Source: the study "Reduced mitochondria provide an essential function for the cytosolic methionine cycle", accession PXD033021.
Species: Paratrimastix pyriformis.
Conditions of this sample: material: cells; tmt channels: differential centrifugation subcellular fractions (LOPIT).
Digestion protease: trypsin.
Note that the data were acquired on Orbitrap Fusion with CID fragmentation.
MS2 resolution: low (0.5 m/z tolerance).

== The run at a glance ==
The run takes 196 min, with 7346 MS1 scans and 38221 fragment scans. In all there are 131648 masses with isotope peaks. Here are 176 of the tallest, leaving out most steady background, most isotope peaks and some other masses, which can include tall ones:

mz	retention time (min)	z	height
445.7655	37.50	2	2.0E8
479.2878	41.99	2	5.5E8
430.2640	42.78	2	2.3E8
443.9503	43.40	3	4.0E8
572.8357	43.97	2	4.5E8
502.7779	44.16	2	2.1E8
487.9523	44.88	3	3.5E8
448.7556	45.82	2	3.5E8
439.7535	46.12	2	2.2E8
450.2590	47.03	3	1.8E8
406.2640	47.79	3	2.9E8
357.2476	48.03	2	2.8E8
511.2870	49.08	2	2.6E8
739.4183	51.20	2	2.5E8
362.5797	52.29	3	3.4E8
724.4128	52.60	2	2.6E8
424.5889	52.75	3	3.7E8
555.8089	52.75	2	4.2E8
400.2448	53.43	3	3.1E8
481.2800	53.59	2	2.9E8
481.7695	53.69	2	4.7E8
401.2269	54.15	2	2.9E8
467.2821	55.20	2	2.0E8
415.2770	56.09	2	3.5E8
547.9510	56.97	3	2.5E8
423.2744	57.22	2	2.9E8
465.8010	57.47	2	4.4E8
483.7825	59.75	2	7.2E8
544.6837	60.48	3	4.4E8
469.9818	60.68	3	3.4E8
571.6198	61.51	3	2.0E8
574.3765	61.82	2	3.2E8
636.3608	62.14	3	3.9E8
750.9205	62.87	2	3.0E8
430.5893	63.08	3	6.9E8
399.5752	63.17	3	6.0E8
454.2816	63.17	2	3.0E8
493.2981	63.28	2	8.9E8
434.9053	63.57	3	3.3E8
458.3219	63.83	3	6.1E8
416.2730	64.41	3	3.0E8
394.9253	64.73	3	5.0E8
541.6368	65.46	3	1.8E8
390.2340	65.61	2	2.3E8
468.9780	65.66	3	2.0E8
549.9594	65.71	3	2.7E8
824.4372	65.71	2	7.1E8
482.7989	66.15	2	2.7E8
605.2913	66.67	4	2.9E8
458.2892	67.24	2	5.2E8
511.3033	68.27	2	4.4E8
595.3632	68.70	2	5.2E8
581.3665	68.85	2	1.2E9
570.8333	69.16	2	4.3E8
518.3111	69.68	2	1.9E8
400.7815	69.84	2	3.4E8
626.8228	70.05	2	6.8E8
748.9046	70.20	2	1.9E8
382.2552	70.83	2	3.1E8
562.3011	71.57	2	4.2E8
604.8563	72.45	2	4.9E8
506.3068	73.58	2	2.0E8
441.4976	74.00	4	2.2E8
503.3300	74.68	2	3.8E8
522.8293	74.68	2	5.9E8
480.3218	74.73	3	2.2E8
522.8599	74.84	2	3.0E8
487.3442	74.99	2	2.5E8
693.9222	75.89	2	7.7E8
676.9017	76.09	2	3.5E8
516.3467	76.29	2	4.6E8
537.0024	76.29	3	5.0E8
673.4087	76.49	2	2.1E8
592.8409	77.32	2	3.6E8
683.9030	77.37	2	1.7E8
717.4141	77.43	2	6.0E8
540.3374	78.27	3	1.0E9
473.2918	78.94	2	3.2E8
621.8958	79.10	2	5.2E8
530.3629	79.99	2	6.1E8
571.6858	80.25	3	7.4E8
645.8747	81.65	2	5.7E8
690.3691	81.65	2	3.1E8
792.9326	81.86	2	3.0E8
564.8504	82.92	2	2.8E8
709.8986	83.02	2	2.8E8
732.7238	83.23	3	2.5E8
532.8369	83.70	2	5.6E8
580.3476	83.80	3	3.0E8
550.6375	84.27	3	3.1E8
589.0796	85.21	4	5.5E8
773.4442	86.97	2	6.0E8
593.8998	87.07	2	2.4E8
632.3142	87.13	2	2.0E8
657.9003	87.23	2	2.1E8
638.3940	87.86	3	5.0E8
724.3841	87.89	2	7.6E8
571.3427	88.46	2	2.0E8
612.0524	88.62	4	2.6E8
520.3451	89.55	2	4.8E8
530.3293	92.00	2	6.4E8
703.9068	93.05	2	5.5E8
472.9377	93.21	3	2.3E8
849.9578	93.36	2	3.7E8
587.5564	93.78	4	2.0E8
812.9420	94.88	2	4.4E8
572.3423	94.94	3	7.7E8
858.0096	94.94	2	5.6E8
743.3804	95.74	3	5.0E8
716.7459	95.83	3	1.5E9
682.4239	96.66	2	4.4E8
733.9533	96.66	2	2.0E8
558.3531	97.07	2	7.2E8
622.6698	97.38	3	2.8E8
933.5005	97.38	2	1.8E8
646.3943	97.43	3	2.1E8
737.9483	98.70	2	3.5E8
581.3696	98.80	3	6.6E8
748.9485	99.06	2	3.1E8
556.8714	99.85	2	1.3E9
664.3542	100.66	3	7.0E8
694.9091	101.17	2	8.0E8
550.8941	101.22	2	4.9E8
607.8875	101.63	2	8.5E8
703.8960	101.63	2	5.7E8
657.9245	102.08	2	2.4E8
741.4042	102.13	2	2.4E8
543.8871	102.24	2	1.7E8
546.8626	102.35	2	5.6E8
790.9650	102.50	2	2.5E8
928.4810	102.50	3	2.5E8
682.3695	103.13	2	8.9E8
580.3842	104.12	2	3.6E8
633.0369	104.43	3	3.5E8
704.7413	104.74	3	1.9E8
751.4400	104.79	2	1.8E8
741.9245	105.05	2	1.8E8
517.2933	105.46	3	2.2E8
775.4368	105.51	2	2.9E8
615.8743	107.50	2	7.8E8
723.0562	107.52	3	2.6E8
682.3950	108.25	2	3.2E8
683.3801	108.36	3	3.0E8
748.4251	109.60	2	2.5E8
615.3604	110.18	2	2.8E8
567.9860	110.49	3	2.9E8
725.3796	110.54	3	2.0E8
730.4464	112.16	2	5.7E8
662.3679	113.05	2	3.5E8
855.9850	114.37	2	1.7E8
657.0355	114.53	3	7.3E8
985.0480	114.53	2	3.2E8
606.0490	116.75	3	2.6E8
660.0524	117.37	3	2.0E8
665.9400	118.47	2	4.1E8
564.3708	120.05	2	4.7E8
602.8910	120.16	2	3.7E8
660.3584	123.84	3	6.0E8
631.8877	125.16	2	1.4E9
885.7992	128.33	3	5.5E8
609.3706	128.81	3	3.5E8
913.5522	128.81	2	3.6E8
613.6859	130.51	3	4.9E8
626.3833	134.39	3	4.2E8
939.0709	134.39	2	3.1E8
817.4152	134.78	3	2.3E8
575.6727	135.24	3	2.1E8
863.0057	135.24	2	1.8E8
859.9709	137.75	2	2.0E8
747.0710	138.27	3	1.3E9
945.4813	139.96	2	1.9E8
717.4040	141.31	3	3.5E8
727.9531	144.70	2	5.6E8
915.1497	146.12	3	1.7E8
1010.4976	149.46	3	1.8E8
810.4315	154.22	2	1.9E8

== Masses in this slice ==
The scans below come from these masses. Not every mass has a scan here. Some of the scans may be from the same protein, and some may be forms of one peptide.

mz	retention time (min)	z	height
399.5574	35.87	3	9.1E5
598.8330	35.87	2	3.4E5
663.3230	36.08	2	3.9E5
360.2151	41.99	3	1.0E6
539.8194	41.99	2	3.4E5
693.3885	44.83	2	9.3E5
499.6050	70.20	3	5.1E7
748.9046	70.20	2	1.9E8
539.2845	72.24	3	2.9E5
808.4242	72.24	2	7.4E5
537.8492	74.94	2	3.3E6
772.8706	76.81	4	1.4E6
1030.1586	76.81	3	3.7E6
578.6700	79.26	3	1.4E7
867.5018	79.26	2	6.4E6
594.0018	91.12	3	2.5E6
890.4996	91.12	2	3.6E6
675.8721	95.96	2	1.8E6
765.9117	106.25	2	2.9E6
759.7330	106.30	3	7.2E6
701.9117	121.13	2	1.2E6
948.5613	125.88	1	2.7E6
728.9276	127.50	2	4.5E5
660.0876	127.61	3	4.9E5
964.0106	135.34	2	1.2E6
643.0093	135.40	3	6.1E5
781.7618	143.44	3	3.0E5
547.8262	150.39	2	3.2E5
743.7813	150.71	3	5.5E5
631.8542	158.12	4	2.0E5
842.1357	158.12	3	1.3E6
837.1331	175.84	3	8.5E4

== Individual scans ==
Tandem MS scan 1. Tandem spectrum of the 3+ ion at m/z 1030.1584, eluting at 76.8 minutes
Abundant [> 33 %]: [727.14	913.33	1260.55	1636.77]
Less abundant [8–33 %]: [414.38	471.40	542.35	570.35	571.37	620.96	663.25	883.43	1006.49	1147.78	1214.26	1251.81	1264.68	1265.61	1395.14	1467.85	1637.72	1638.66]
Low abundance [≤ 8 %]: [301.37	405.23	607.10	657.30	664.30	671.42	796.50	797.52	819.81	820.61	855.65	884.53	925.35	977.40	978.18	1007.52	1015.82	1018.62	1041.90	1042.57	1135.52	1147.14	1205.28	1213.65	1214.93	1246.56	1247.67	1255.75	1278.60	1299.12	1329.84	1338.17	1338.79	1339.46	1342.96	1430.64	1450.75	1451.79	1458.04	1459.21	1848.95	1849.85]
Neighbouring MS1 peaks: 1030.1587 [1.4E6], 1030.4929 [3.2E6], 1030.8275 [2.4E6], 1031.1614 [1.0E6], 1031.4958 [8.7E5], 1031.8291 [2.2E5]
Interpretation: [+229.1629]-ALGVPESK[+229.1629]PDGEADEEGGNDEETER
Assignment confidence: 0.99
Other candidates: none
From: Pre-mRNA-processing factor 17 (PAPYR_11508, A0ABQ8U971)
Assigned peaks:
m/z 727.14: b(10)^2
m/z 1260.55: y(21)^2
m/z 913.33: b(14)^2
m/z 1636.77: y(15)
m/z 570.35: b(4)
m/z 1637.72: y(15) M+1
m/z 471.40: b(3)
m/z 1264.68: y(11)
m/z 663.25: y(5)
m/z 1006.49: y(9)
m/z 883.43: b(7)
m/z 620.96: b(8)^2
m/z 1265.61: y(11) M+1
m/z 571.37: b(4) M+1
m/z 542.35: a(4)
m/z 414.38: b(2)
m/z 1213.65: b(20)^2
m/z 1458.04: b(24)^2
m/z 1342.96: b(22)^2
m/z 1450.75: y(13)
m/z 884.53: b(7) M+1
m/z 1246.56: y(11)-H2O
m/z 1848.95: y(17)
m/z 796.50: b(6)
m/z 664.30: y(5) M+1
m/z 1338.17: y(23)^2
m/z 301.37: b(1)
m/z 1849.85: y(17) M+1
m/z 1007.52: y(9) M+1
m/z 1451.79: y(13) M+1
m/z 1247.67: y(11)-H2O M+1
m/z 405.23: y(3)
m/z 1135.52: y(10)
m/z 797.52: b(6) M+1

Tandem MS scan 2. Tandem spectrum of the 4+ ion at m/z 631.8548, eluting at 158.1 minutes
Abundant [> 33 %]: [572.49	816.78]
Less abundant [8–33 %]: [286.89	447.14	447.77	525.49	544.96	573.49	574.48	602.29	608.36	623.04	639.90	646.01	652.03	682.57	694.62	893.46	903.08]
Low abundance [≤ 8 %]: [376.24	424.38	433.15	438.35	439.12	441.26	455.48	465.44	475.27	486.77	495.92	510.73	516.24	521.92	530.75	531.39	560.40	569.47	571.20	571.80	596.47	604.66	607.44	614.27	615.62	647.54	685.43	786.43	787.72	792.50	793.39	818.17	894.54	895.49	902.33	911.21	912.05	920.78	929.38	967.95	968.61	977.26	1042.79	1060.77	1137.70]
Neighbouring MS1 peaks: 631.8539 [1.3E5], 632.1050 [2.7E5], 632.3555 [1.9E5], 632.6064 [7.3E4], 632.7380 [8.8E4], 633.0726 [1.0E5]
Interpretation: [+229.1629]-ETFGQTPFPM[+15.9949]PLFTLPVK[+229.1629]
Assignment confidence: 0.99
Other candidates: none
From: Etoposide-induced protein 2.4-domain-containing protein (PAPYR_3829, A0ABQ8UPA2)
Assigned peaks:
m/z 572.49: y(3)
m/z 816.78: y(12)^2
m/z 286.89: y(3)^2
m/z 573.49: y(3) M+1
m/z 646.01: y(9)^2
m/z 893.46: b(6)
m/z 682.57: b(10)-H2O^2
m/z 694.62: y(10)^2
m/z 894.54: b(6) M+1
m/z 792.50: b(5)
m/z 607.44: b(3)
m/z 376.24: y(1)
m/z 793.39: b(5) M+1
m/z 475.27: y(2)
m/z 977.26: b(15)^2
m/z 1137.70: b(8)

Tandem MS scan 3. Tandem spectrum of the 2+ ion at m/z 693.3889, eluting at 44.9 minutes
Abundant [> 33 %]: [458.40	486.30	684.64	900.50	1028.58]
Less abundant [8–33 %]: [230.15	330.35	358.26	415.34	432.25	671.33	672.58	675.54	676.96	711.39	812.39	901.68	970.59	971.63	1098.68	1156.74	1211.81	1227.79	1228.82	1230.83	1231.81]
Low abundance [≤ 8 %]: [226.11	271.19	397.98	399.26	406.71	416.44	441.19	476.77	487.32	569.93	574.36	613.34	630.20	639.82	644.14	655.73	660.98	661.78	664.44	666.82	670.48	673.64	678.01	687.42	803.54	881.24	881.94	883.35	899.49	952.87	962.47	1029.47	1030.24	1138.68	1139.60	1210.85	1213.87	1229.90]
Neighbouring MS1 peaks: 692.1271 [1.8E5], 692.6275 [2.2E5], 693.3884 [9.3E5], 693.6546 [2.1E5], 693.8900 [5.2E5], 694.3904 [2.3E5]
Interpretation: [+229.1629]-QGAPQTSAQLR
Assignment confidence: 0.99
Other candidates: none
From: ALG3 protein (PAPYR_10632, A0ABQ8U8D8)
Assigned peaks:
m/z 900.50: y(8)
m/z 486.30: b(3) or y(9)^2
m/z 684.64: parent-H2O^2
m/z 1028.58: y(10)
m/z 458.40: a(3)
m/z 415.34: b(2)
m/z 358.26: b(1)
m/z 675.54: y(6)
m/z 971.63: y(9)
m/z 1098.68: b(9)
m/z 1211.81: b(10)
m/z 330.35: a(1)
m/z 812.39: b(6)
m/z 970.59: b(8)
m/z 901.68: y(8) M+1
m/z 711.39: b(5)
m/z 487.32: y(4)
m/z 899.49: b(7)
m/z 1029.47: y(10) M+1
m/z 574.36: y(5)
m/z 803.54: y(7)
m/z 399.26: y(3)-NH3
m/z 271.19: y(2)-NH3

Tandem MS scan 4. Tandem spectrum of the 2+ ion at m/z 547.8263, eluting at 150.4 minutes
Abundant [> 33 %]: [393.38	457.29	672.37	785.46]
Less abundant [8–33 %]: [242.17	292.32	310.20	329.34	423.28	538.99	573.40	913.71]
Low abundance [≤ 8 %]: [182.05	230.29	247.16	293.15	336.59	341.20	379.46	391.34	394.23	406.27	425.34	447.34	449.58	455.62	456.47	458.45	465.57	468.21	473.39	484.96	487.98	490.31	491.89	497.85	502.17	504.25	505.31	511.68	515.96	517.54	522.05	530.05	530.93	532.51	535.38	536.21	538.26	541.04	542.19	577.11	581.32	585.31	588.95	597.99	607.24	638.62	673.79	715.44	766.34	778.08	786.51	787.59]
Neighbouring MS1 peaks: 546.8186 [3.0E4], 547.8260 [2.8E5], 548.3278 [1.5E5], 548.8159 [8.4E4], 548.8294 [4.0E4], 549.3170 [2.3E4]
Interpretation: [+229.1629]-VPFVLQY
Assignment confidence: 0.98
Other candidates: none
From: ALG3 protein (PAPYR_10632, A0ABQ8U8D8)
Assigned peaks:
m/z 672.37: b(4)
m/z 785.46: b(5)
m/z 310.20: y(2)
m/z 538.99: parent-H2O^2
m/z 913.71: b(6)
m/z 423.28: y(3)
m/z 329.34: b(1)
m/z 573.40: b(3)
m/z 292.32: y(2)-H2O
m/z 182.05: y(1)
m/z 766.34: y(6)
m/z 406.27: y(3)-NH3
m/z 786.51: b(5) M+1

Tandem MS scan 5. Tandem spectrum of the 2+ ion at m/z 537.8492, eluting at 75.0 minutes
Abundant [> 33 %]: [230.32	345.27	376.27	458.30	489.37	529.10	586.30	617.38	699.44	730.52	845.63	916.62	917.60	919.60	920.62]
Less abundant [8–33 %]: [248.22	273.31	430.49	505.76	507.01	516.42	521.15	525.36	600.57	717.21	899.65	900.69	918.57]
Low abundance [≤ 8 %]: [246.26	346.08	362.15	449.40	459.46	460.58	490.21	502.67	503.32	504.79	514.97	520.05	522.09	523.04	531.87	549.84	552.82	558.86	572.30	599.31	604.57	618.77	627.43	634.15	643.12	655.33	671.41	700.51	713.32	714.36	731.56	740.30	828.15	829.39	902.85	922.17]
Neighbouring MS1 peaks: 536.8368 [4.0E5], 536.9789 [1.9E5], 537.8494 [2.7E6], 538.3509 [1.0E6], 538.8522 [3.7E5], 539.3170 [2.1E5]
Interpretation: none found

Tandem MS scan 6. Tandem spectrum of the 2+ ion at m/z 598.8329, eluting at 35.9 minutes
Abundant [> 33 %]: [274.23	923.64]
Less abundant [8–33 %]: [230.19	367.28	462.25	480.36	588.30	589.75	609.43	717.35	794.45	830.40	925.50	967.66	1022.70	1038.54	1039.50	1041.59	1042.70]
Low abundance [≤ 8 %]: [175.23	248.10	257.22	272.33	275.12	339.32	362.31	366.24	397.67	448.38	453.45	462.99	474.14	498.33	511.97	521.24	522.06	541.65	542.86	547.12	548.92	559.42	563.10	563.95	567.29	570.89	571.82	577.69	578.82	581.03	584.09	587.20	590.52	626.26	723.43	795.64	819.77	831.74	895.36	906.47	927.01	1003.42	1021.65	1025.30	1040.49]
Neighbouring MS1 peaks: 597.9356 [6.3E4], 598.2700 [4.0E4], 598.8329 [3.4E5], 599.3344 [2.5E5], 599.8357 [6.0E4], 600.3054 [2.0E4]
Interpretation: [+229.1629]-HLENAEVR
Assignment confidence: 0.99
Other candidates: none
From: Histidine phosphatase family protein (PAPYR_1377, A0ABQ8USS7)
Assigned peaks:
m/z 923.64: b(6)
m/z 274.23: y(2)
m/z 830.40: y(7)
m/z 367.28: b(1)
m/z 588.30: y(5)
m/z 717.35: y(6)
m/z 1022.70: b(7)
m/z 589.75: parent-H2O^2
m/z 462.25: b(2)-H2O or b(6)^2
m/z 794.45: b(5)
m/z 480.36: b(2)
m/z 609.43: b(3)
m/z 723.43: b(4)
m/z 339.32: a(1)
m/z 175.23: y(1)
m/z 257.22: y(2)-NH3
m/z 795.64: b(5) M+1

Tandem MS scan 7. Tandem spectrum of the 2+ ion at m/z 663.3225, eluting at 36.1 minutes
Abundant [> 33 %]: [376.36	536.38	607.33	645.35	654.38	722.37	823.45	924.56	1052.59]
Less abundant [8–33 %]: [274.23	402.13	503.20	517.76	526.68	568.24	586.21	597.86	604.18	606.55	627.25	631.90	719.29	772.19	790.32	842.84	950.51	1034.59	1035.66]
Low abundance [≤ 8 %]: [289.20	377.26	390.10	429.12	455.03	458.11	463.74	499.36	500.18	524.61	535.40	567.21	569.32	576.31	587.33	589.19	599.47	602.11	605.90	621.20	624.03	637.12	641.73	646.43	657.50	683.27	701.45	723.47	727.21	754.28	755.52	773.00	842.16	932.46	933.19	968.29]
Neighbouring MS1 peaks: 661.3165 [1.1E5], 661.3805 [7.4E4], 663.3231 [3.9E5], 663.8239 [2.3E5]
Interpretation: IC[+57.0215]QTTDAC[+57.0215]K[+229.1629]
Assignment confidence: 0.99
Other candidates: none
From: ALG3 protein (PAPYR_10632, A0ABQ8U8D8)
Assigned peaks:
m/z 654.38: parent-H2O^2
m/z 536.38: y(2)
m/z 607.33: y(3)
m/z 376.36: y(1)
m/z 924.56: y(6)
m/z 722.37: y(4)
m/z 1052.59: y(7)
m/z 823.45: y(5)
m/z 526.68: y(7)^2
m/z 274.23: b(2)
m/z 719.29: b(6)
m/z 517.76: y(7)-H2O^2
m/z 586.21: b(5)-H2O
m/z 790.32: b(7)
m/z 950.51: b(8)
m/z 402.13: b(3)
m/z 597.86: y(8)-H2O^2
m/z 503.20: b(4)
m/z 1034.59: y(7)-H2O
m/z 604.18: b(5)
m/z 932.46: b(8)-H2O
m/z 723.47: y(4) M+1
m/z 576.31: a(5)
m/z 377.26: y(1) M+1

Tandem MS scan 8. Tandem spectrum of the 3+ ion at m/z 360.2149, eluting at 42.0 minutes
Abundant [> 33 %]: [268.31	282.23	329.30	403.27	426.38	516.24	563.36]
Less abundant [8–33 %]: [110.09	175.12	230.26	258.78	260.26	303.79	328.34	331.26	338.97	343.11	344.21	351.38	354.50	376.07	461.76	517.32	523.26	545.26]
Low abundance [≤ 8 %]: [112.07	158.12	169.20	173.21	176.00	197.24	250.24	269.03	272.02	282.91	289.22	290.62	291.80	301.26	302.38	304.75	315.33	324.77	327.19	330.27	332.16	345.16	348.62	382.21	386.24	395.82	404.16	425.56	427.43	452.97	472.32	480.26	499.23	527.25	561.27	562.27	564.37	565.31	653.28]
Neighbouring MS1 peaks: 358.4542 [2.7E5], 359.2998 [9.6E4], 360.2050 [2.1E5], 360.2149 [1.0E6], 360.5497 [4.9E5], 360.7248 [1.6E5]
Interpretation: [+229.1629]-VPHLNNR
Assignment confidence: 0.99
Other candidates: none
From: ALG3 protein (PAPYR_10632, A0ABQ8U8D8)
Assigned peaks:
m/z 516.24: y(4)
m/z 282.23: b(3)^2
m/z 403.27: y(3)
m/z 426.38: b(2)
m/z 329.30: b(1)
m/z 563.36: b(3)
m/z 354.50: parent-H2O^3
m/z 110.09: imm(H)
m/z 376.07: y(6)^2
m/z 338.97: b(4)^2
m/z 175.12: y(1)
m/z 517.32: y(4) M+1
m/z 258.78: y(4)^2
m/z 564.37: b(3) M+1
m/z 395.82: b(5)^2
m/z 158.12: y(1)-NH3
m/z 386.24: y(3)-NH3
m/z 404.16: y(3) M+1
m/z 289.22: y(2)
m/z 327.19: y(5)^2
m/z 427.43: b(2) M+1
m/z 653.28: y(5)
m/z 301.26: a(1)

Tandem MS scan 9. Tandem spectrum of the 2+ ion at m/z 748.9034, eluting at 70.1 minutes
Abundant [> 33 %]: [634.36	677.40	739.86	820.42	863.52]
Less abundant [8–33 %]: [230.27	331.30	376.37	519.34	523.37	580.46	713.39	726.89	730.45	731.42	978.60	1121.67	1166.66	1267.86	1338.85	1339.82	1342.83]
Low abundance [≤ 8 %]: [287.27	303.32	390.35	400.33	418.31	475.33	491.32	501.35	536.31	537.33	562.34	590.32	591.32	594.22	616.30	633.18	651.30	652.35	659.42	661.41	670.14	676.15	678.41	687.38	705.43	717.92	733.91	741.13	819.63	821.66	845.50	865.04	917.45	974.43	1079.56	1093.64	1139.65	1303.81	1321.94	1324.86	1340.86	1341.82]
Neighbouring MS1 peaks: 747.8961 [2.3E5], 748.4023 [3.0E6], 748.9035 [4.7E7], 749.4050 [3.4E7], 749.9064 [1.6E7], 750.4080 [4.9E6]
Interpretation: [+229.1629]-TSTDDAPGFK[+229.1629]
Assignment confidence: 0.98
Other candidates: none
From: Protein transport protein Sec61 subunit beta (PAPYR_7685, A0ABQ8UJI8)
Assigned peaks:
m/z 677.40: y(4)
m/z 634.36: b(4)
m/z 863.52: y(6)
m/z 739.86: parent-H2O^2
m/z 820.42: b(6)
m/z 580.46: y(3)
m/z 376.37: y(1)
m/z 523.37: y(2)
m/z 1166.66: y(9)
m/z 331.30: b(1)
m/z 519.34: b(3)
m/z 1121.67: b(9)
m/z 978.60: y(7)
m/z 678.41: y(4) M+1
m/z 418.31: b(2)
m/z 1079.56: y(8)
m/z 303.32: a(1)
m/z 616.30: b(4)-H2O
m/z 974.43: b(8)
m/z 845.50: y(6)-H2O
m/z 1093.64: a(9)
m/z 491.32: a(3)
m/z 562.34: y(3)-H2O
m/z 501.35: b(3)-H2O
m/z 659.42: y(4)-H2O
m/z 390.35: a(2)
m/z 917.45: b(7)
m/z 400.33: b(2)-H2O

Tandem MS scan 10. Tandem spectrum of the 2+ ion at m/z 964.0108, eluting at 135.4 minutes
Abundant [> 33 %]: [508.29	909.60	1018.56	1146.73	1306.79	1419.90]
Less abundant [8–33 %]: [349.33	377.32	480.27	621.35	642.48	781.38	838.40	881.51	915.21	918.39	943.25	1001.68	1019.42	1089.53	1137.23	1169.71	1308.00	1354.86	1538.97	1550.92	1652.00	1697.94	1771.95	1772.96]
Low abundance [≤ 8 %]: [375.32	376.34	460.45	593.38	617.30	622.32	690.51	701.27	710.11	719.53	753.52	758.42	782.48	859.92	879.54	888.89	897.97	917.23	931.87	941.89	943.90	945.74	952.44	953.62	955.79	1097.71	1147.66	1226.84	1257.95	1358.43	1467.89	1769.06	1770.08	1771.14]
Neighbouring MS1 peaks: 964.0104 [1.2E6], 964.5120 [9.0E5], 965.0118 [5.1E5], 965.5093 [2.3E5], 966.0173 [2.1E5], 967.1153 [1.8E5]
Interpretation: [+229.1629]-FMLC[+57.0215]GAPYGGALALTR
Assignment confidence: 0.99
Other candidates: none
From: Vacuolar protein sorting-associated protein 16 (PAPYR_4379, A0ABQ8UMW3)
Assigned peaks:
m/z 1018.56: y(10)
m/z 909.60: b(6)
m/z 1306.79: y(13)
m/z 1146.73: y(12)
m/z 508.29: b(2)
m/z 1419.90: y(14)
m/z 621.35: b(3)
m/z 1550.92: y(15)
m/z 781.38: b(4)
m/z 838.40: b(5)
m/z 881.51: a(6)
m/z 377.32: b(1)
m/z 1019.42: y(10) M+1
m/z 1169.71: b(8)
m/z 1354.86: b(11)
m/z 1089.53: y(11)
m/z 480.27: a(2)
m/z 1001.68: y(10)-NH3
m/z 1652.00: b(14)
m/z 349.33: a(1)
m/z 1538.97: b(13)
m/z 593.38: a(3)
m/z 753.52: a(4)
m/z 758.42: y(8)
m/z 1467.89: b(12)
m/z 1147.66: y(12) M+1
m/z 460.45: y(4)
m/z 782.48: b(4) M+1
m/z 1226.84: b(9)
m/z 622.32: b(3) M+1

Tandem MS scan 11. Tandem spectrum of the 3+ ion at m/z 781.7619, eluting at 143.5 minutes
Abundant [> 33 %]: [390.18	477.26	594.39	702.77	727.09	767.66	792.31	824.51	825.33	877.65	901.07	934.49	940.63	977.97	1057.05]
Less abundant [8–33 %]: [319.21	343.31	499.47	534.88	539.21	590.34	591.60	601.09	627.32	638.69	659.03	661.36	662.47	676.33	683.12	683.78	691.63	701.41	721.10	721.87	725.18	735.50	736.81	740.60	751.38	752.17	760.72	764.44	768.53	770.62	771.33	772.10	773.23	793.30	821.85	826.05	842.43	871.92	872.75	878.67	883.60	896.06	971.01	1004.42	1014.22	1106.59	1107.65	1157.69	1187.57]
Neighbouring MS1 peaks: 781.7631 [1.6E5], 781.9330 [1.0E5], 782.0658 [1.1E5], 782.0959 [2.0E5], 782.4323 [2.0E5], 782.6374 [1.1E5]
Interpretation: [+229.1629]-LPVWVPSGATGASVMAISASGR
Assignment confidence: 0.99
Other candidates: none
From: ALG3 protein (PAPYR_10632, A0ABQ8U8D8)
Assigned peaks:
m/z 977.97: b(18)^2
m/z 934.49: b(17)^2
m/z 877.65: b(16)^2
m/z 1057.05: b(20)^2
m/z 767.66: b(14)-H2O^2
m/z 824.51: b(5)
m/z 792.31: y(8)
m/z 727.09: b(13)^2
m/z 477.26: y(5)
m/z 390.18: y(4)
m/z 661.36: y(7)
m/z 793.30: y(8) M+1
m/z 842.43: b(15)^2
m/z 319.21: y(3)
m/z 590.34: y(6)
m/z 662.47: y(7) M+1
m/z 1106.59: y(12)
m/z 343.31: b(1)
m/z 1107.65: y(12) M+1

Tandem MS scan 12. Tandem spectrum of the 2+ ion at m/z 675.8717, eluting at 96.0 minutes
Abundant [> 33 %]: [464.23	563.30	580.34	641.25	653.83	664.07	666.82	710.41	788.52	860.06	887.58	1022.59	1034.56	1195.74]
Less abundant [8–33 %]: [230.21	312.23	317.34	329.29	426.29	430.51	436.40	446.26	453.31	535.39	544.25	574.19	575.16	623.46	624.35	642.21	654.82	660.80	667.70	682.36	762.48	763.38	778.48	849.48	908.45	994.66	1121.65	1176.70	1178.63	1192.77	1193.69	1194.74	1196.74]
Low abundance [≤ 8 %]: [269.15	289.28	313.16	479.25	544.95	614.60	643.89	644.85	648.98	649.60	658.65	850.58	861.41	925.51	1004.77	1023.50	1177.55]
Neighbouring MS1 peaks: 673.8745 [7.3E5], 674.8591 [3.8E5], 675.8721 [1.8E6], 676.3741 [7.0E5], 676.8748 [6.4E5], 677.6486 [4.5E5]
Interpretation: [+229.1629]-SFVFPTNPGR
Assignment confidence: 0.99
Other candidates: none
From: Uncharacterized protein (PAPYR_7704, A0ABQ8UEN4)
Assigned peaks:
m/z 710.41: b(4)
m/z 563.30: b(3)
m/z 788.52: y(7)
m/z 641.25: y(6)
m/z 666.82: parent-H2O^2
m/z 1022.59: b(7)
m/z 1034.56: y(9)
m/z 887.58: y(8)
m/z 464.23: b(2)
m/z 317.34: b(1)
m/z 535.39: a(3)
m/z 312.23: y(3)-NH3 or y(6)-H2O^2
m/z 908.45: b(6)
m/z 436.40: a(2)
m/z 329.29: y(3)
m/z 682.36: a(4)
m/z 642.21: y(6) M+1
m/z 1176.70: b(9)
m/z 544.25: y(5)
m/z 426.29: y(4)-NH3
m/z 446.26: b(2)-H2O
m/z 289.28: a(1)
m/z 1023.50: b(7) M+1
m/z 1177.55: b(9) M+1

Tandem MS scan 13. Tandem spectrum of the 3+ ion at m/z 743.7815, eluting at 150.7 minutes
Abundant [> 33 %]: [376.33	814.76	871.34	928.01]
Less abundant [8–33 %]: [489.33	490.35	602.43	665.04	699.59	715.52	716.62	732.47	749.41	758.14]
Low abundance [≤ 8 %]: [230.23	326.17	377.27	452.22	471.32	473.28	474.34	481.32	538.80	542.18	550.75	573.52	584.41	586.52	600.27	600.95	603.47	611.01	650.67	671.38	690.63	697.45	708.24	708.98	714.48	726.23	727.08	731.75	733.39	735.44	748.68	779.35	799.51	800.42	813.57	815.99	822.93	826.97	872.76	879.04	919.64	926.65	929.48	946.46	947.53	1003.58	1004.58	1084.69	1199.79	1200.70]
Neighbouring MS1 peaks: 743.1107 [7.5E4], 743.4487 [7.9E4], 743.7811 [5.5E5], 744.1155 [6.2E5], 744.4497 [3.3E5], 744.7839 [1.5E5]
Interpretation: [+229.1629]-AQLEQFGPVESVLILK[+229.1629]
Assignment confidence: 0.99
Other candidates: none
From: RNA-binding protein msa1 (PAPYR_9387, A0ABQ8UE46)
Assigned peaks:
m/z 871.34: b(14)^2
m/z 928.01: b(15)^2
m/z 814.76: b(13)^2 or y(5)
m/z 376.33: y(1)
m/z 489.33: y(2)
m/z 715.52: y(4)
m/z 602.43: y(3)
m/z 699.59: b(11)-H2O^2
m/z 758.14: b(12)^2
m/z 716.62: y(4) M+1
m/z 665.04: b(10)^2
m/z 490.35: y(2) M+1
m/z 377.27: y(1) M+1
m/z 600.27: b(9)^2
m/z 1003.58: b(7)
m/z 603.47: y(3) M+1
m/z 929.48: b(6)-NH3
m/z 946.46: b(6)
m/z 1004.58: b(7) M+1
m/z 799.51: b(5)
m/z 947.53: b(6) M+1
m/z 697.45: y(4)-H2O
m/z 550.75: b(8)^2
m/z 671.38: b(4)
m/z 800.42: b(5) M+1

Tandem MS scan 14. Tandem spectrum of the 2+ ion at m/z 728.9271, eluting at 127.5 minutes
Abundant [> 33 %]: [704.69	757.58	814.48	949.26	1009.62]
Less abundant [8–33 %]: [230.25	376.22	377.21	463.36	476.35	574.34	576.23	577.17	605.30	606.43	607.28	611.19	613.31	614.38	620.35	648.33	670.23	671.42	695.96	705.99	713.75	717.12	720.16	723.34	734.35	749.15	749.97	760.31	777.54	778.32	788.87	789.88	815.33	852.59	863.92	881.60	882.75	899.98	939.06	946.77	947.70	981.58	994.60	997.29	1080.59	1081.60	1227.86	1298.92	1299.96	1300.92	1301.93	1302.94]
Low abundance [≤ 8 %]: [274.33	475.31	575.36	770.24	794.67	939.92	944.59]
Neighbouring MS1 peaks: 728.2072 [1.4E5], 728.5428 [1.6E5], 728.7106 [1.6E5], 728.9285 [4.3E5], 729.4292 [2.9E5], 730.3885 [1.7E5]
Interpretation: [+229.1629]-FVEEFLSK[+229.1629]
Assignment confidence: 0.99
Other candidates: none
From: Histidine phosphatase family protein (PAPYR_1377, A0ABQ8USS7)
Assigned peaks:
m/z 605.30: b(3)
m/z 1080.59: y(7)
m/z 981.58: y(6)
m/z 852.59: y(5)
m/z 720.16: parent-H2O^2
m/z 463.36: y(2)
m/z 881.60: b(5)
m/z 576.23: y(3)
m/z 476.35: b(2)
m/z 376.22: y(1)
m/z 994.60: b(6)
m/z 723.34: y(4)
m/z 734.35: b(4)
m/z 606.43: b(3) M+1
m/z 577.17: y(3) M+1
m/z 882.75: b(5) M+1

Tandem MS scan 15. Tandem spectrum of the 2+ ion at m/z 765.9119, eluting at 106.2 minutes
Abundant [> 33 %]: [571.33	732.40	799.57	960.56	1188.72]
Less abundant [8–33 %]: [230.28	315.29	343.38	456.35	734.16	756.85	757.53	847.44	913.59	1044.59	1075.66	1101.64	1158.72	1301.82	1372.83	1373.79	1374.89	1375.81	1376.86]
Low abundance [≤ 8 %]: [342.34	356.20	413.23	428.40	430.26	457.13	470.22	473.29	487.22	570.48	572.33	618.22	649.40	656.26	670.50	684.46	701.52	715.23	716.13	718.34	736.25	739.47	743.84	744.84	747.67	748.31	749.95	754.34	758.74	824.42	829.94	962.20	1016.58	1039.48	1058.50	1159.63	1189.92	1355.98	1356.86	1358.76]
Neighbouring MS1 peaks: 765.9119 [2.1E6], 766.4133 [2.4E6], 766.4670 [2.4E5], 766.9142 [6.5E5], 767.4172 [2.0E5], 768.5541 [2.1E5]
Interpretation: [+229.1629]-IIDIDNMGGPTR
Assignment confidence: 0.99
Other candidates: none
From: Vacuolar protein sorting-associated protein 16 (PAPYR_4379, A0ABQ8UMW3)
Assigned peaks:
m/z 732.40: y(7)
m/z 960.56: y(9)
m/z 571.33: b(3)
m/z 799.57: b(5)
m/z 1188.72: y(11)
m/z 1075.66: y(10)
m/z 343.38: b(1)
m/z 756.85: parent-H2O^2
m/z 456.35: b(2)
m/z 1158.72: b(9)
m/z 315.29: a(1)
m/z 847.44: y(8)
m/z 913.59: b(6)
m/z 1101.64: b(8)
m/z 1044.59: b(7)
m/z 684.46: b(4)
m/z 618.22: y(6)
m/z 572.33: b(3) M+1
m/z 487.22: y(5)
m/z 470.22: y(5)-NH3
m/z 1356.86: b(11)
m/z 413.23: y(4)-NH3
m/z 1016.58: a(7)
m/z 1058.50: y(10)-NH3
m/z 430.26: y(4)
m/z 356.20: y(3)-NH3
m/z 1159.63: b(9) M+1
m/z 428.40: a(2)

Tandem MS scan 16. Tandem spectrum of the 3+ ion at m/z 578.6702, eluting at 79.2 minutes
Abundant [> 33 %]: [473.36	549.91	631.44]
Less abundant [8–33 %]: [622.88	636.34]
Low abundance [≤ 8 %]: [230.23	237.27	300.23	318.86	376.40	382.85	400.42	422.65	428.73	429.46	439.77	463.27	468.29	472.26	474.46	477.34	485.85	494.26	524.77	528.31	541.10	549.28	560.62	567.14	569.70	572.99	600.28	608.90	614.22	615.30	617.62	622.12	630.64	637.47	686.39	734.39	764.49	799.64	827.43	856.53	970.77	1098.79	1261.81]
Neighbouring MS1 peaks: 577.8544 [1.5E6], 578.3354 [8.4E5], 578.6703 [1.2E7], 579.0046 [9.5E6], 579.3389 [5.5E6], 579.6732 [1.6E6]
Interpretation: [+229.1629]-QAVSALGNQYPK[+229.1629]
Assignment confidence: 0.99
Other candidates: none
From: a variant or close relative of ALG3 protein (PAPYR_10632, A0ABQ8U8D8)
Assigned peaks:
m/z 631.44: b(10)^2
m/z 473.36: y(2)
m/z 549.91: b(9)^2
m/z 636.34: y(3)
m/z 799.64: b(6)
m/z 474.46: y(2) M+1
m/z 541.10: b(9)-H2O^2
m/z 572.99: parent-H2O^3
m/z 400.42: b(6)^2
m/z 686.39: b(5)
m/z 528.31: b(3)
m/z 237.27: y(2)^2
m/z 856.53: b(7)
m/z 376.40: y(1)
m/z 318.86: y(3)^2
m/z 428.73: b(7)^2
m/z 1098.79: b(9)
m/z 637.47: y(3) M+1

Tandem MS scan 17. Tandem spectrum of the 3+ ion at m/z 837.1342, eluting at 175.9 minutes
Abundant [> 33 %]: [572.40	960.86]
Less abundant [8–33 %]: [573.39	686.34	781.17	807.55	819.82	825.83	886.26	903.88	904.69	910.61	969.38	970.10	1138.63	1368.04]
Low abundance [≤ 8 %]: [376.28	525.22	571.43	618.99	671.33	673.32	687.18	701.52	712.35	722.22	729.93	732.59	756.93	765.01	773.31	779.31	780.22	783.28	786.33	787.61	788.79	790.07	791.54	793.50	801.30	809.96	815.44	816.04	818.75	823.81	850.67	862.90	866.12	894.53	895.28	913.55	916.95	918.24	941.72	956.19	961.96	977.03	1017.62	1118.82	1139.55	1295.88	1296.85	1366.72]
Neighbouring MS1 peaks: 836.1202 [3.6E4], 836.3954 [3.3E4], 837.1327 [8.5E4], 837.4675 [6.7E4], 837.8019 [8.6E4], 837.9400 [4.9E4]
Compared with scan 2, the neutral mass is about 15.01 Da lighter. Recurring here: that scan's y(1) and y(3). Shifted by that mass, divided by the ion's charge: that scan's b(15)^2 to 969.38.
Interpretation: [+229.1629]-ETFGQ[+0.9840]TPFPMPLFTLPVK[+229.1629]
Assignment confidence: 0.60
Other candidates: none
From: Etoposide-induced protein 2.4-domain-containing protein (PAPYR_3829, A0ABQ8UPA2), if the peptide is right
Assigned peaks:
m/z 960.86: b(15)-H2O^2
m/z 572.40: y(3)
m/z 573.39: y(3) M+1
m/z 686.34: y(10)^2
m/z 1138.63: b(8)
m/z 903.88: b(14)-H2O^2
m/z 969.38: b(15)^2
m/z 793.50: b(5)
m/z 376.28: y(1)
m/z 894.53: b(6)
m/z 1366.72: b(10)
m/z 1139.55: b(8) M+1

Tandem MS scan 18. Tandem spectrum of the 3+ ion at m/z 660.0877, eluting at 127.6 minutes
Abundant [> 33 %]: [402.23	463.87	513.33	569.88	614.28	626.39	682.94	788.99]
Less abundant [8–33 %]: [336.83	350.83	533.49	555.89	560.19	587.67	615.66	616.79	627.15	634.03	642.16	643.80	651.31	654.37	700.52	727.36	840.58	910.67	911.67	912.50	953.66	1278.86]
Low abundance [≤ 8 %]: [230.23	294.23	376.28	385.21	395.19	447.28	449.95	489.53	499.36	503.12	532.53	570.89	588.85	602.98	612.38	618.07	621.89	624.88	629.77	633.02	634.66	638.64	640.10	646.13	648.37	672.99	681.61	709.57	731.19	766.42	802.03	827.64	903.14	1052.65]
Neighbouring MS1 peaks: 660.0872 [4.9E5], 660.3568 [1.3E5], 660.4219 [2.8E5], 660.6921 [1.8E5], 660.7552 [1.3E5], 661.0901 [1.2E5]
Interpretation: [+229.1629]-K[+229.1629]IPEVLLLPDLNR
Assignment confidence: 0.99
Other candidates: none
From: Vacuolar protein sorting-associated protein 13 (PAPYR_157, A0ABQ8UWH6)
Assigned peaks:
m/z 626.39: b(7)^2
m/z 569.88: b(6)^2
m/z 682.94: b(8)^2
m/z 614.28: y(5)
m/z 513.33: b(5)^2
m/z 788.99: b(10)^2
m/z 402.23: y(3)
m/z 463.87: b(4)^2
m/z 727.36: y(6)
m/z 840.58: y(7)
m/z 350.83: b(2)^2
m/z 654.37: parent-H2O^3
m/z 1278.86: y(11)
m/z 587.67: b(1)
m/z 953.66: y(8)
m/z 700.52: b(2)
m/z 385.21: y(3)-NH3
m/z 1052.65: y(9)
m/z 499.36: y(4)-H2O
m/z 640.10: y(11)^2
m/z 588.85: b(1) M+1

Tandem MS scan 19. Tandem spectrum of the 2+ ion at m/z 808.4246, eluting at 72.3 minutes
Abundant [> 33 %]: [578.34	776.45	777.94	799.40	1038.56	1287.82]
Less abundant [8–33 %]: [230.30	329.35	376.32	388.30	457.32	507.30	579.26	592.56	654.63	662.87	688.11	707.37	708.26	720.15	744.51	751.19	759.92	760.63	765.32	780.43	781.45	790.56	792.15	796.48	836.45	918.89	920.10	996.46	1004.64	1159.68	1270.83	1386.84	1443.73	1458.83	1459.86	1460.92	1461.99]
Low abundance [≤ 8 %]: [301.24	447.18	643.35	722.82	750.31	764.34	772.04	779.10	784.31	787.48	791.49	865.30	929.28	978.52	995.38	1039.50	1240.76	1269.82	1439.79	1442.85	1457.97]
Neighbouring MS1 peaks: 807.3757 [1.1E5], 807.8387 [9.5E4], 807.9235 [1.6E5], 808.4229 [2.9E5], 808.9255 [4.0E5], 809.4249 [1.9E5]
Interpretation: [+229.1629]-VQYSESDAMK[+229.1629]
Assignment confidence: 0.99
Other candidates: none
From: RNA-binding protein msa1 (PAPYR_9387, A0ABQ8UE46)
Assigned peaks:
m/z 578.34: y(3)
m/z 1038.56: b(7)
m/z 799.40: parent-H2O^2
m/z 1287.82: y(9)
m/z 457.32: b(2)
m/z 996.46: y(7)
m/z 329.35: b(1)
m/z 1159.68: y(8)
m/z 780.43: y(5)
m/z 836.45: b(5)
m/z 507.30: y(2)
m/z 376.32: y(1)
m/z 781.45: y(5) M+1
m/z 579.26: y(3) M+1
m/z 707.37: b(4)
m/z 978.52: y(7)-H2O
m/z 1240.76: b(9)
m/z 1039.50: b(7) M+1
m/z 301.24: a(1)

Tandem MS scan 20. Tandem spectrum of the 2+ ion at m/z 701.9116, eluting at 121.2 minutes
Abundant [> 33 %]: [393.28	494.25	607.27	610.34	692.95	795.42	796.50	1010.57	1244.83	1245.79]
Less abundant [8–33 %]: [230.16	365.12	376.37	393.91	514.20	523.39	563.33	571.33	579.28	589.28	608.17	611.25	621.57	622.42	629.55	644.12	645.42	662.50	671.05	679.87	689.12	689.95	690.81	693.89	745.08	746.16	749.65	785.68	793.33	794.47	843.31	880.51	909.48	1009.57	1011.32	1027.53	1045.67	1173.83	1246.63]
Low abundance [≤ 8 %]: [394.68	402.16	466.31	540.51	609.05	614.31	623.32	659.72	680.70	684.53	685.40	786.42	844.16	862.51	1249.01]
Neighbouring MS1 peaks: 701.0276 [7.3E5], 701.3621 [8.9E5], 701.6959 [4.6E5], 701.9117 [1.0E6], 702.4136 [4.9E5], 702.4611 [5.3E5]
Interpretation: [+229.1629]-YTIWSFK[+229.1629]
Assignment confidence: 0.99
Other candidates: none
From: Etoposide-induced protein 2.4-domain-containing protein (PAPYR_3829, A0ABQ8UPA2)
Assigned peaks:
m/z 796.50: y(4)
m/z 1010.57: y(6)
m/z 692.95: parent-H2O^2
m/z 393.28: b(1)
m/z 607.27: b(3)
m/z 610.34: y(3)
m/z 494.25: b(2)
m/z 376.37: y(1)
m/z 909.48: y(5)
m/z 880.51: b(5)
m/z 523.39: y(2)
m/z 793.33: b(4)
m/z 579.28: a(3)
m/z 611.25: y(3) M+1
m/z 365.12: a(1)
m/z 589.28: b(3)-H2O
m/z 1027.53: b(6)
m/z 794.47: b(4) M+1
m/z 1009.57: b(6)-H2O
m/z 466.31: a(2)
m/z 862.51: b(5)-H2O

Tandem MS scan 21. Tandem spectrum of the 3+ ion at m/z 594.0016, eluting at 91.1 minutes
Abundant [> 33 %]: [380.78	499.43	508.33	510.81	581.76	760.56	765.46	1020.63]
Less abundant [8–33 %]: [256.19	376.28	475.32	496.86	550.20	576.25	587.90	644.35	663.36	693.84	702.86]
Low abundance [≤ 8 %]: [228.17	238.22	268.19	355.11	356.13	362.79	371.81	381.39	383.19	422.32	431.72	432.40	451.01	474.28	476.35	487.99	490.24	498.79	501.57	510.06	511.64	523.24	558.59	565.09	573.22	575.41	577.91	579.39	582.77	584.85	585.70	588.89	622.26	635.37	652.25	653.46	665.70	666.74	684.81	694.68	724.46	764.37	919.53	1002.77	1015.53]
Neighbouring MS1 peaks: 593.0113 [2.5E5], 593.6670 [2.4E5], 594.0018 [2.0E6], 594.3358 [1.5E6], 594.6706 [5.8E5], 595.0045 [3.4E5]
Interpretation: [+229.1629]-SDYGLPGTPSTVK[+229.1629]
Assignment confidence: 0.99
Other candidates: none
From: ALG3 protein (PAPYR_10632, A0ABQ8U8D8)
Assigned peaks:
m/z 765.46: b(5)
m/z 508.33: y(8)^2
m/z 380.78: y(5)^2
m/z 499.43: y(8)-H2O^2
m/z 510.81: b(8)^2
m/z 760.56: y(5)
m/z 1020.63: b(8)
m/z 376.28: y(1)
m/z 693.84: b(12)-H2O^2
m/z 576.25: y(3)
m/z 475.32: y(2)
m/z 644.35: b(11)-H2O^2
m/z 550.20: b(9)-H2O^2
m/z 702.86: b(12)^2
m/z 663.36: y(4)
m/z 653.46: b(11)^2
m/z 652.25: b(4)
m/z 919.53: b(7)
m/z 476.35: y(2) M+1

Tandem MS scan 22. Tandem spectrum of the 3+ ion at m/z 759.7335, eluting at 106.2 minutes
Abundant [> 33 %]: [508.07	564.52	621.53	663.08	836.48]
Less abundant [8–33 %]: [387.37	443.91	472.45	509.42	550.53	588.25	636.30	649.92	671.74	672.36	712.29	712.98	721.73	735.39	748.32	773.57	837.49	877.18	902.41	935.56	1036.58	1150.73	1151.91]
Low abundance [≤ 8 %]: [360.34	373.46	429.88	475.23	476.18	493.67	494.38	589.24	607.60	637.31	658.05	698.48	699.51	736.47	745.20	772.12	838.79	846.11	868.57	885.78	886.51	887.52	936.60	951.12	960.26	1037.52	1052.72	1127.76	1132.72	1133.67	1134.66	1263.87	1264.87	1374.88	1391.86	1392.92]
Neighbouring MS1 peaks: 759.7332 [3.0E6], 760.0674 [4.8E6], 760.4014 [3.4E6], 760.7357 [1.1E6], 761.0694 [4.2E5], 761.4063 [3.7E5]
Interpretation: [+229.1629]-YDQHLGAINTVTFIDNAR
Assignment confidence: 0.99
Other candidates: none
From: Pre-mRNA-processing factor 17 (PAPYR_11508, A0ABQ8U971)
Assigned peaks:
m/z 508.07: b(7)^2 or b(2)
m/z 836.48: y(7)
m/z 663.08: b(10)-H2O^2
m/z 564.52: b(8)^2
m/z 621.53: b(9)^2
m/z 472.45: b(6)^2
m/z 837.49: y(7) M+1
m/z 387.37: b(4)^2
m/z 1150.73: y(10)
m/z 721.73: b(11)^2
m/z 773.57: b(4)
m/z 935.56: y(8)
m/z 443.91: b(5)^2
m/z 735.39: y(6)
m/z 671.74: b(10)^2
m/z 636.30: b(3)
m/z 1036.58: y(9)
m/z 588.25: y(5)
m/z 902.41: b(14)^2
m/z 936.60: y(8) M+1
m/z 1391.86: y(13)
m/z 1037.52: y(9) M+1
m/z 360.34: y(3)
m/z 475.23: y(4)
m/z 1392.92: y(13) M+1
m/z 885.78: y(16)^2
m/z 1263.87: y(11)
m/z 736.47: y(6) M+1
m/z 886.51: b(5)
m/z 772.12: b(12)^2
m/z 1264.87: y(11) M+1
m/z 868.57: b(5)-H2O
m/z 637.31: b(3) M+1
m/z 887.52: b(5) M+1
m/z 476.18: y(4) M+1
m/z 589.24: y(5) M+1
m/z 1127.76: b(8)

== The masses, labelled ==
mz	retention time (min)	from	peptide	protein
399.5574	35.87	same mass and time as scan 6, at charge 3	[+229.1629]-HLENAEVR	Histidine phosphatase family protein (A0ABQ8USS7)
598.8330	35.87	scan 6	[+229.1629]-HLENAEVR	Histidine phosphatase family protein (A0ABQ8USS7)
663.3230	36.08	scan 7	IC[+57.0215]QTTDAC[+57.0215]K[+229.1629]	ALG3 protein (A0ABQ8U8D8)
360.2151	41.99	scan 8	[+229.1629]-VPHLNNR	ALG3 protein (A0ABQ8U8D8)
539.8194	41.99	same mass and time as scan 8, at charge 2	[+229.1629]-VPHLNNR	ALG3 protein (A0ABQ8U8D8)
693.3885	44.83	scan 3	[+229.1629]-QGAPQTSAQLR	ALG3 protein (A0ABQ8U8D8)
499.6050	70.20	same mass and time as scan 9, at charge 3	[+229.1629]-TSTDDAPGFK[+229.1629]	Protein transport protein Sec61 subunit beta (A0ABQ8UJI8)
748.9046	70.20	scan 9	[+229.1629]-TSTDDAPGFK[+229.1629]	Protein transport protein Sec61 subunit beta (A0ABQ8UJI8)
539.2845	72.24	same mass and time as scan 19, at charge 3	[+229.1629]-VQYSESDAMK[+229.1629]	RNA-binding protein msa1 (A0ABQ8UE46)
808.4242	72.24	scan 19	[+229.1629]-VQYSESDAMK[+229.1629]	RNA-binding protein msa1 (A0ABQ8UE46)
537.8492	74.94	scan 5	unassigned	-
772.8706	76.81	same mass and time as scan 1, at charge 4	[+229.1629]-ALGVPESK[+229.1629]PDGEADEEGGNDEETER	Pre-mRNA-processing factor 17 (A0ABQ8U971)
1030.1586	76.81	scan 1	[+229.1629]-ALGVPESK[+229.1629]PDGEADEEGGNDEETER	Pre-mRNA-processing factor 17 (A0ABQ8U971)
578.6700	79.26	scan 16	[+229.1629]-QAVSALGNQYPK[+229.1629]	a variant or close relative of ALG3 protein (A0ABQ8U8D8)
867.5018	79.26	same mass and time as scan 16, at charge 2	[+229.1629]-QAVSALGNQYPK[+229.1629]	a variant or close relative of ALG3 protein (A0ABQ8U8D8)
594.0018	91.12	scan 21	[+229.1629]-SDYGLPGTPSTVK[+229.1629]	ALG3 protein (A0ABQ8U8D8)
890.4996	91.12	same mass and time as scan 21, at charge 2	[+229.1629]-SDYGLPGTPSTVK[+229.1629]	ALG3 protein (A0ABQ8U8D8)
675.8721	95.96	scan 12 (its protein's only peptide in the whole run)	[+229.1629]-SFVFPTNPGR	Uncharacterized protein (A0ABQ8UEN4) (rests on one peptide)
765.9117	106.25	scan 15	[+229.1629]-IIDIDNMGGPTR	Vacuolar protein sorting-associated protein 16 (A0ABQ8UMW3)
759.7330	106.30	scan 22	[+229.1629]-YDQHLGAINTVTFIDNAR	Pre-mRNA-processing factor 17 (A0ABQ8U971)
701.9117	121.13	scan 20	[+229.1629]-YTIWSFK[+229.1629]	Etoposide-induced protein 2.4-domain-containing protein (A0ABQ8UPA2)
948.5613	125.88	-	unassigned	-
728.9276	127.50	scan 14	[+229.1629]-FVEEFLSK[+229.1629]	Histidine phosphatase family protein (A0ABQ8USS7)
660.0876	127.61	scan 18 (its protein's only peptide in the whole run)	[+229.1629]-K[+229.1629]IPEVLLLPDLNR	Vacuolar protein sorting-associated protein 13 (A0ABQ8UWH6) (rests on one peptide)
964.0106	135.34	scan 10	[+229.1629]-FMLC[+57.0215]GAPYGGALALTR	Vacuolar protein sorting-associated protein 16 (A0ABQ8UMW3)
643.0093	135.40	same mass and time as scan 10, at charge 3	[+229.1629]-FMLC[+57.0215]GAPYGGALALTR	Vacuolar protein sorting-associated protein 16 (A0ABQ8UMW3)
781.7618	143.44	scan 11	[+229.1629]-LPVWVPSGATGASVMAISASGR	ALG3 protein (A0ABQ8U8D8)
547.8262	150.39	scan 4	[+229.1629]-VPFVLQY	ALG3 protein (A0ABQ8U8D8)
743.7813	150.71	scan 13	[+229.1629]-AQLEQFGPVESVLILK[+229.1629]	RNA-binding protein msa1 (A0ABQ8UE46)
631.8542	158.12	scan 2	[+229.1629]-ETFGQTPFPM[+15.9949]PLFTLPVK[+229.1629]	Etoposide-induced protein 2.4-domain-containing protein (A0ABQ8UPA2)
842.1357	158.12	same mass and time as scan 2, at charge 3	[+229.1629]-ETFGQTPFPM[+15.9949]PLFTLPVK[+229.1629]	Etoposide-induced protein 2.4-domain-containing protein (A0ABQ8UPA2)
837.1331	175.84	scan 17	[+229.1629]-ETFGQ[+0.9840]TPFPMPLFTLPVK[+229.1629] (uncertain)	Etoposide-induced protein 2.4-domain-containing protein (A0ABQ8UPA2), if the peptide is right

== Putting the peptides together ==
- Scans 1 and 22: 2 peptides of Pre-mRNA-processing factor 17 (PAPYR_11508, A0ABQ8U971). These scans cover residues 189-213 and 501-518 of its 666 residues.
- Scans 2 and 20: 2 peptides of Etoposide-induced protein 2.4-domain-containing protein (PAPYR_3829, A0ABQ8UPA2). These scans cover residues 183-189 and 272-289 of its 308 residues. Scan 17 may belong here too.
- Scans 3, 4, 7, 8, 11, 16 and 21: 7 peptides of ALG3 protein (PAPYR_10632, A0ABQ8U8D8) or of its close relatives.
- Scans 6 and 14: 2 peptides of Histidine phosphatase family protein (PAPYR_1377, A0ABQ8USS7). These scans cover residues 52-59 and 191-198 of its 211 residues.
- Scans 10 and 15: 2 peptides of Vacuolar protein sorting-associated protein 16 (PAPYR_4379, A0ABQ8UMW3). These scans cover residues 37-52 and 239-250 of its 873 residues.
- Scans 13 and 19: 2 peptides of RNA-binding protein msa1 (PAPYR_9387, A0ABQ8UE46). These scans cover residues 148-163 and 301-310 of its 457 residues.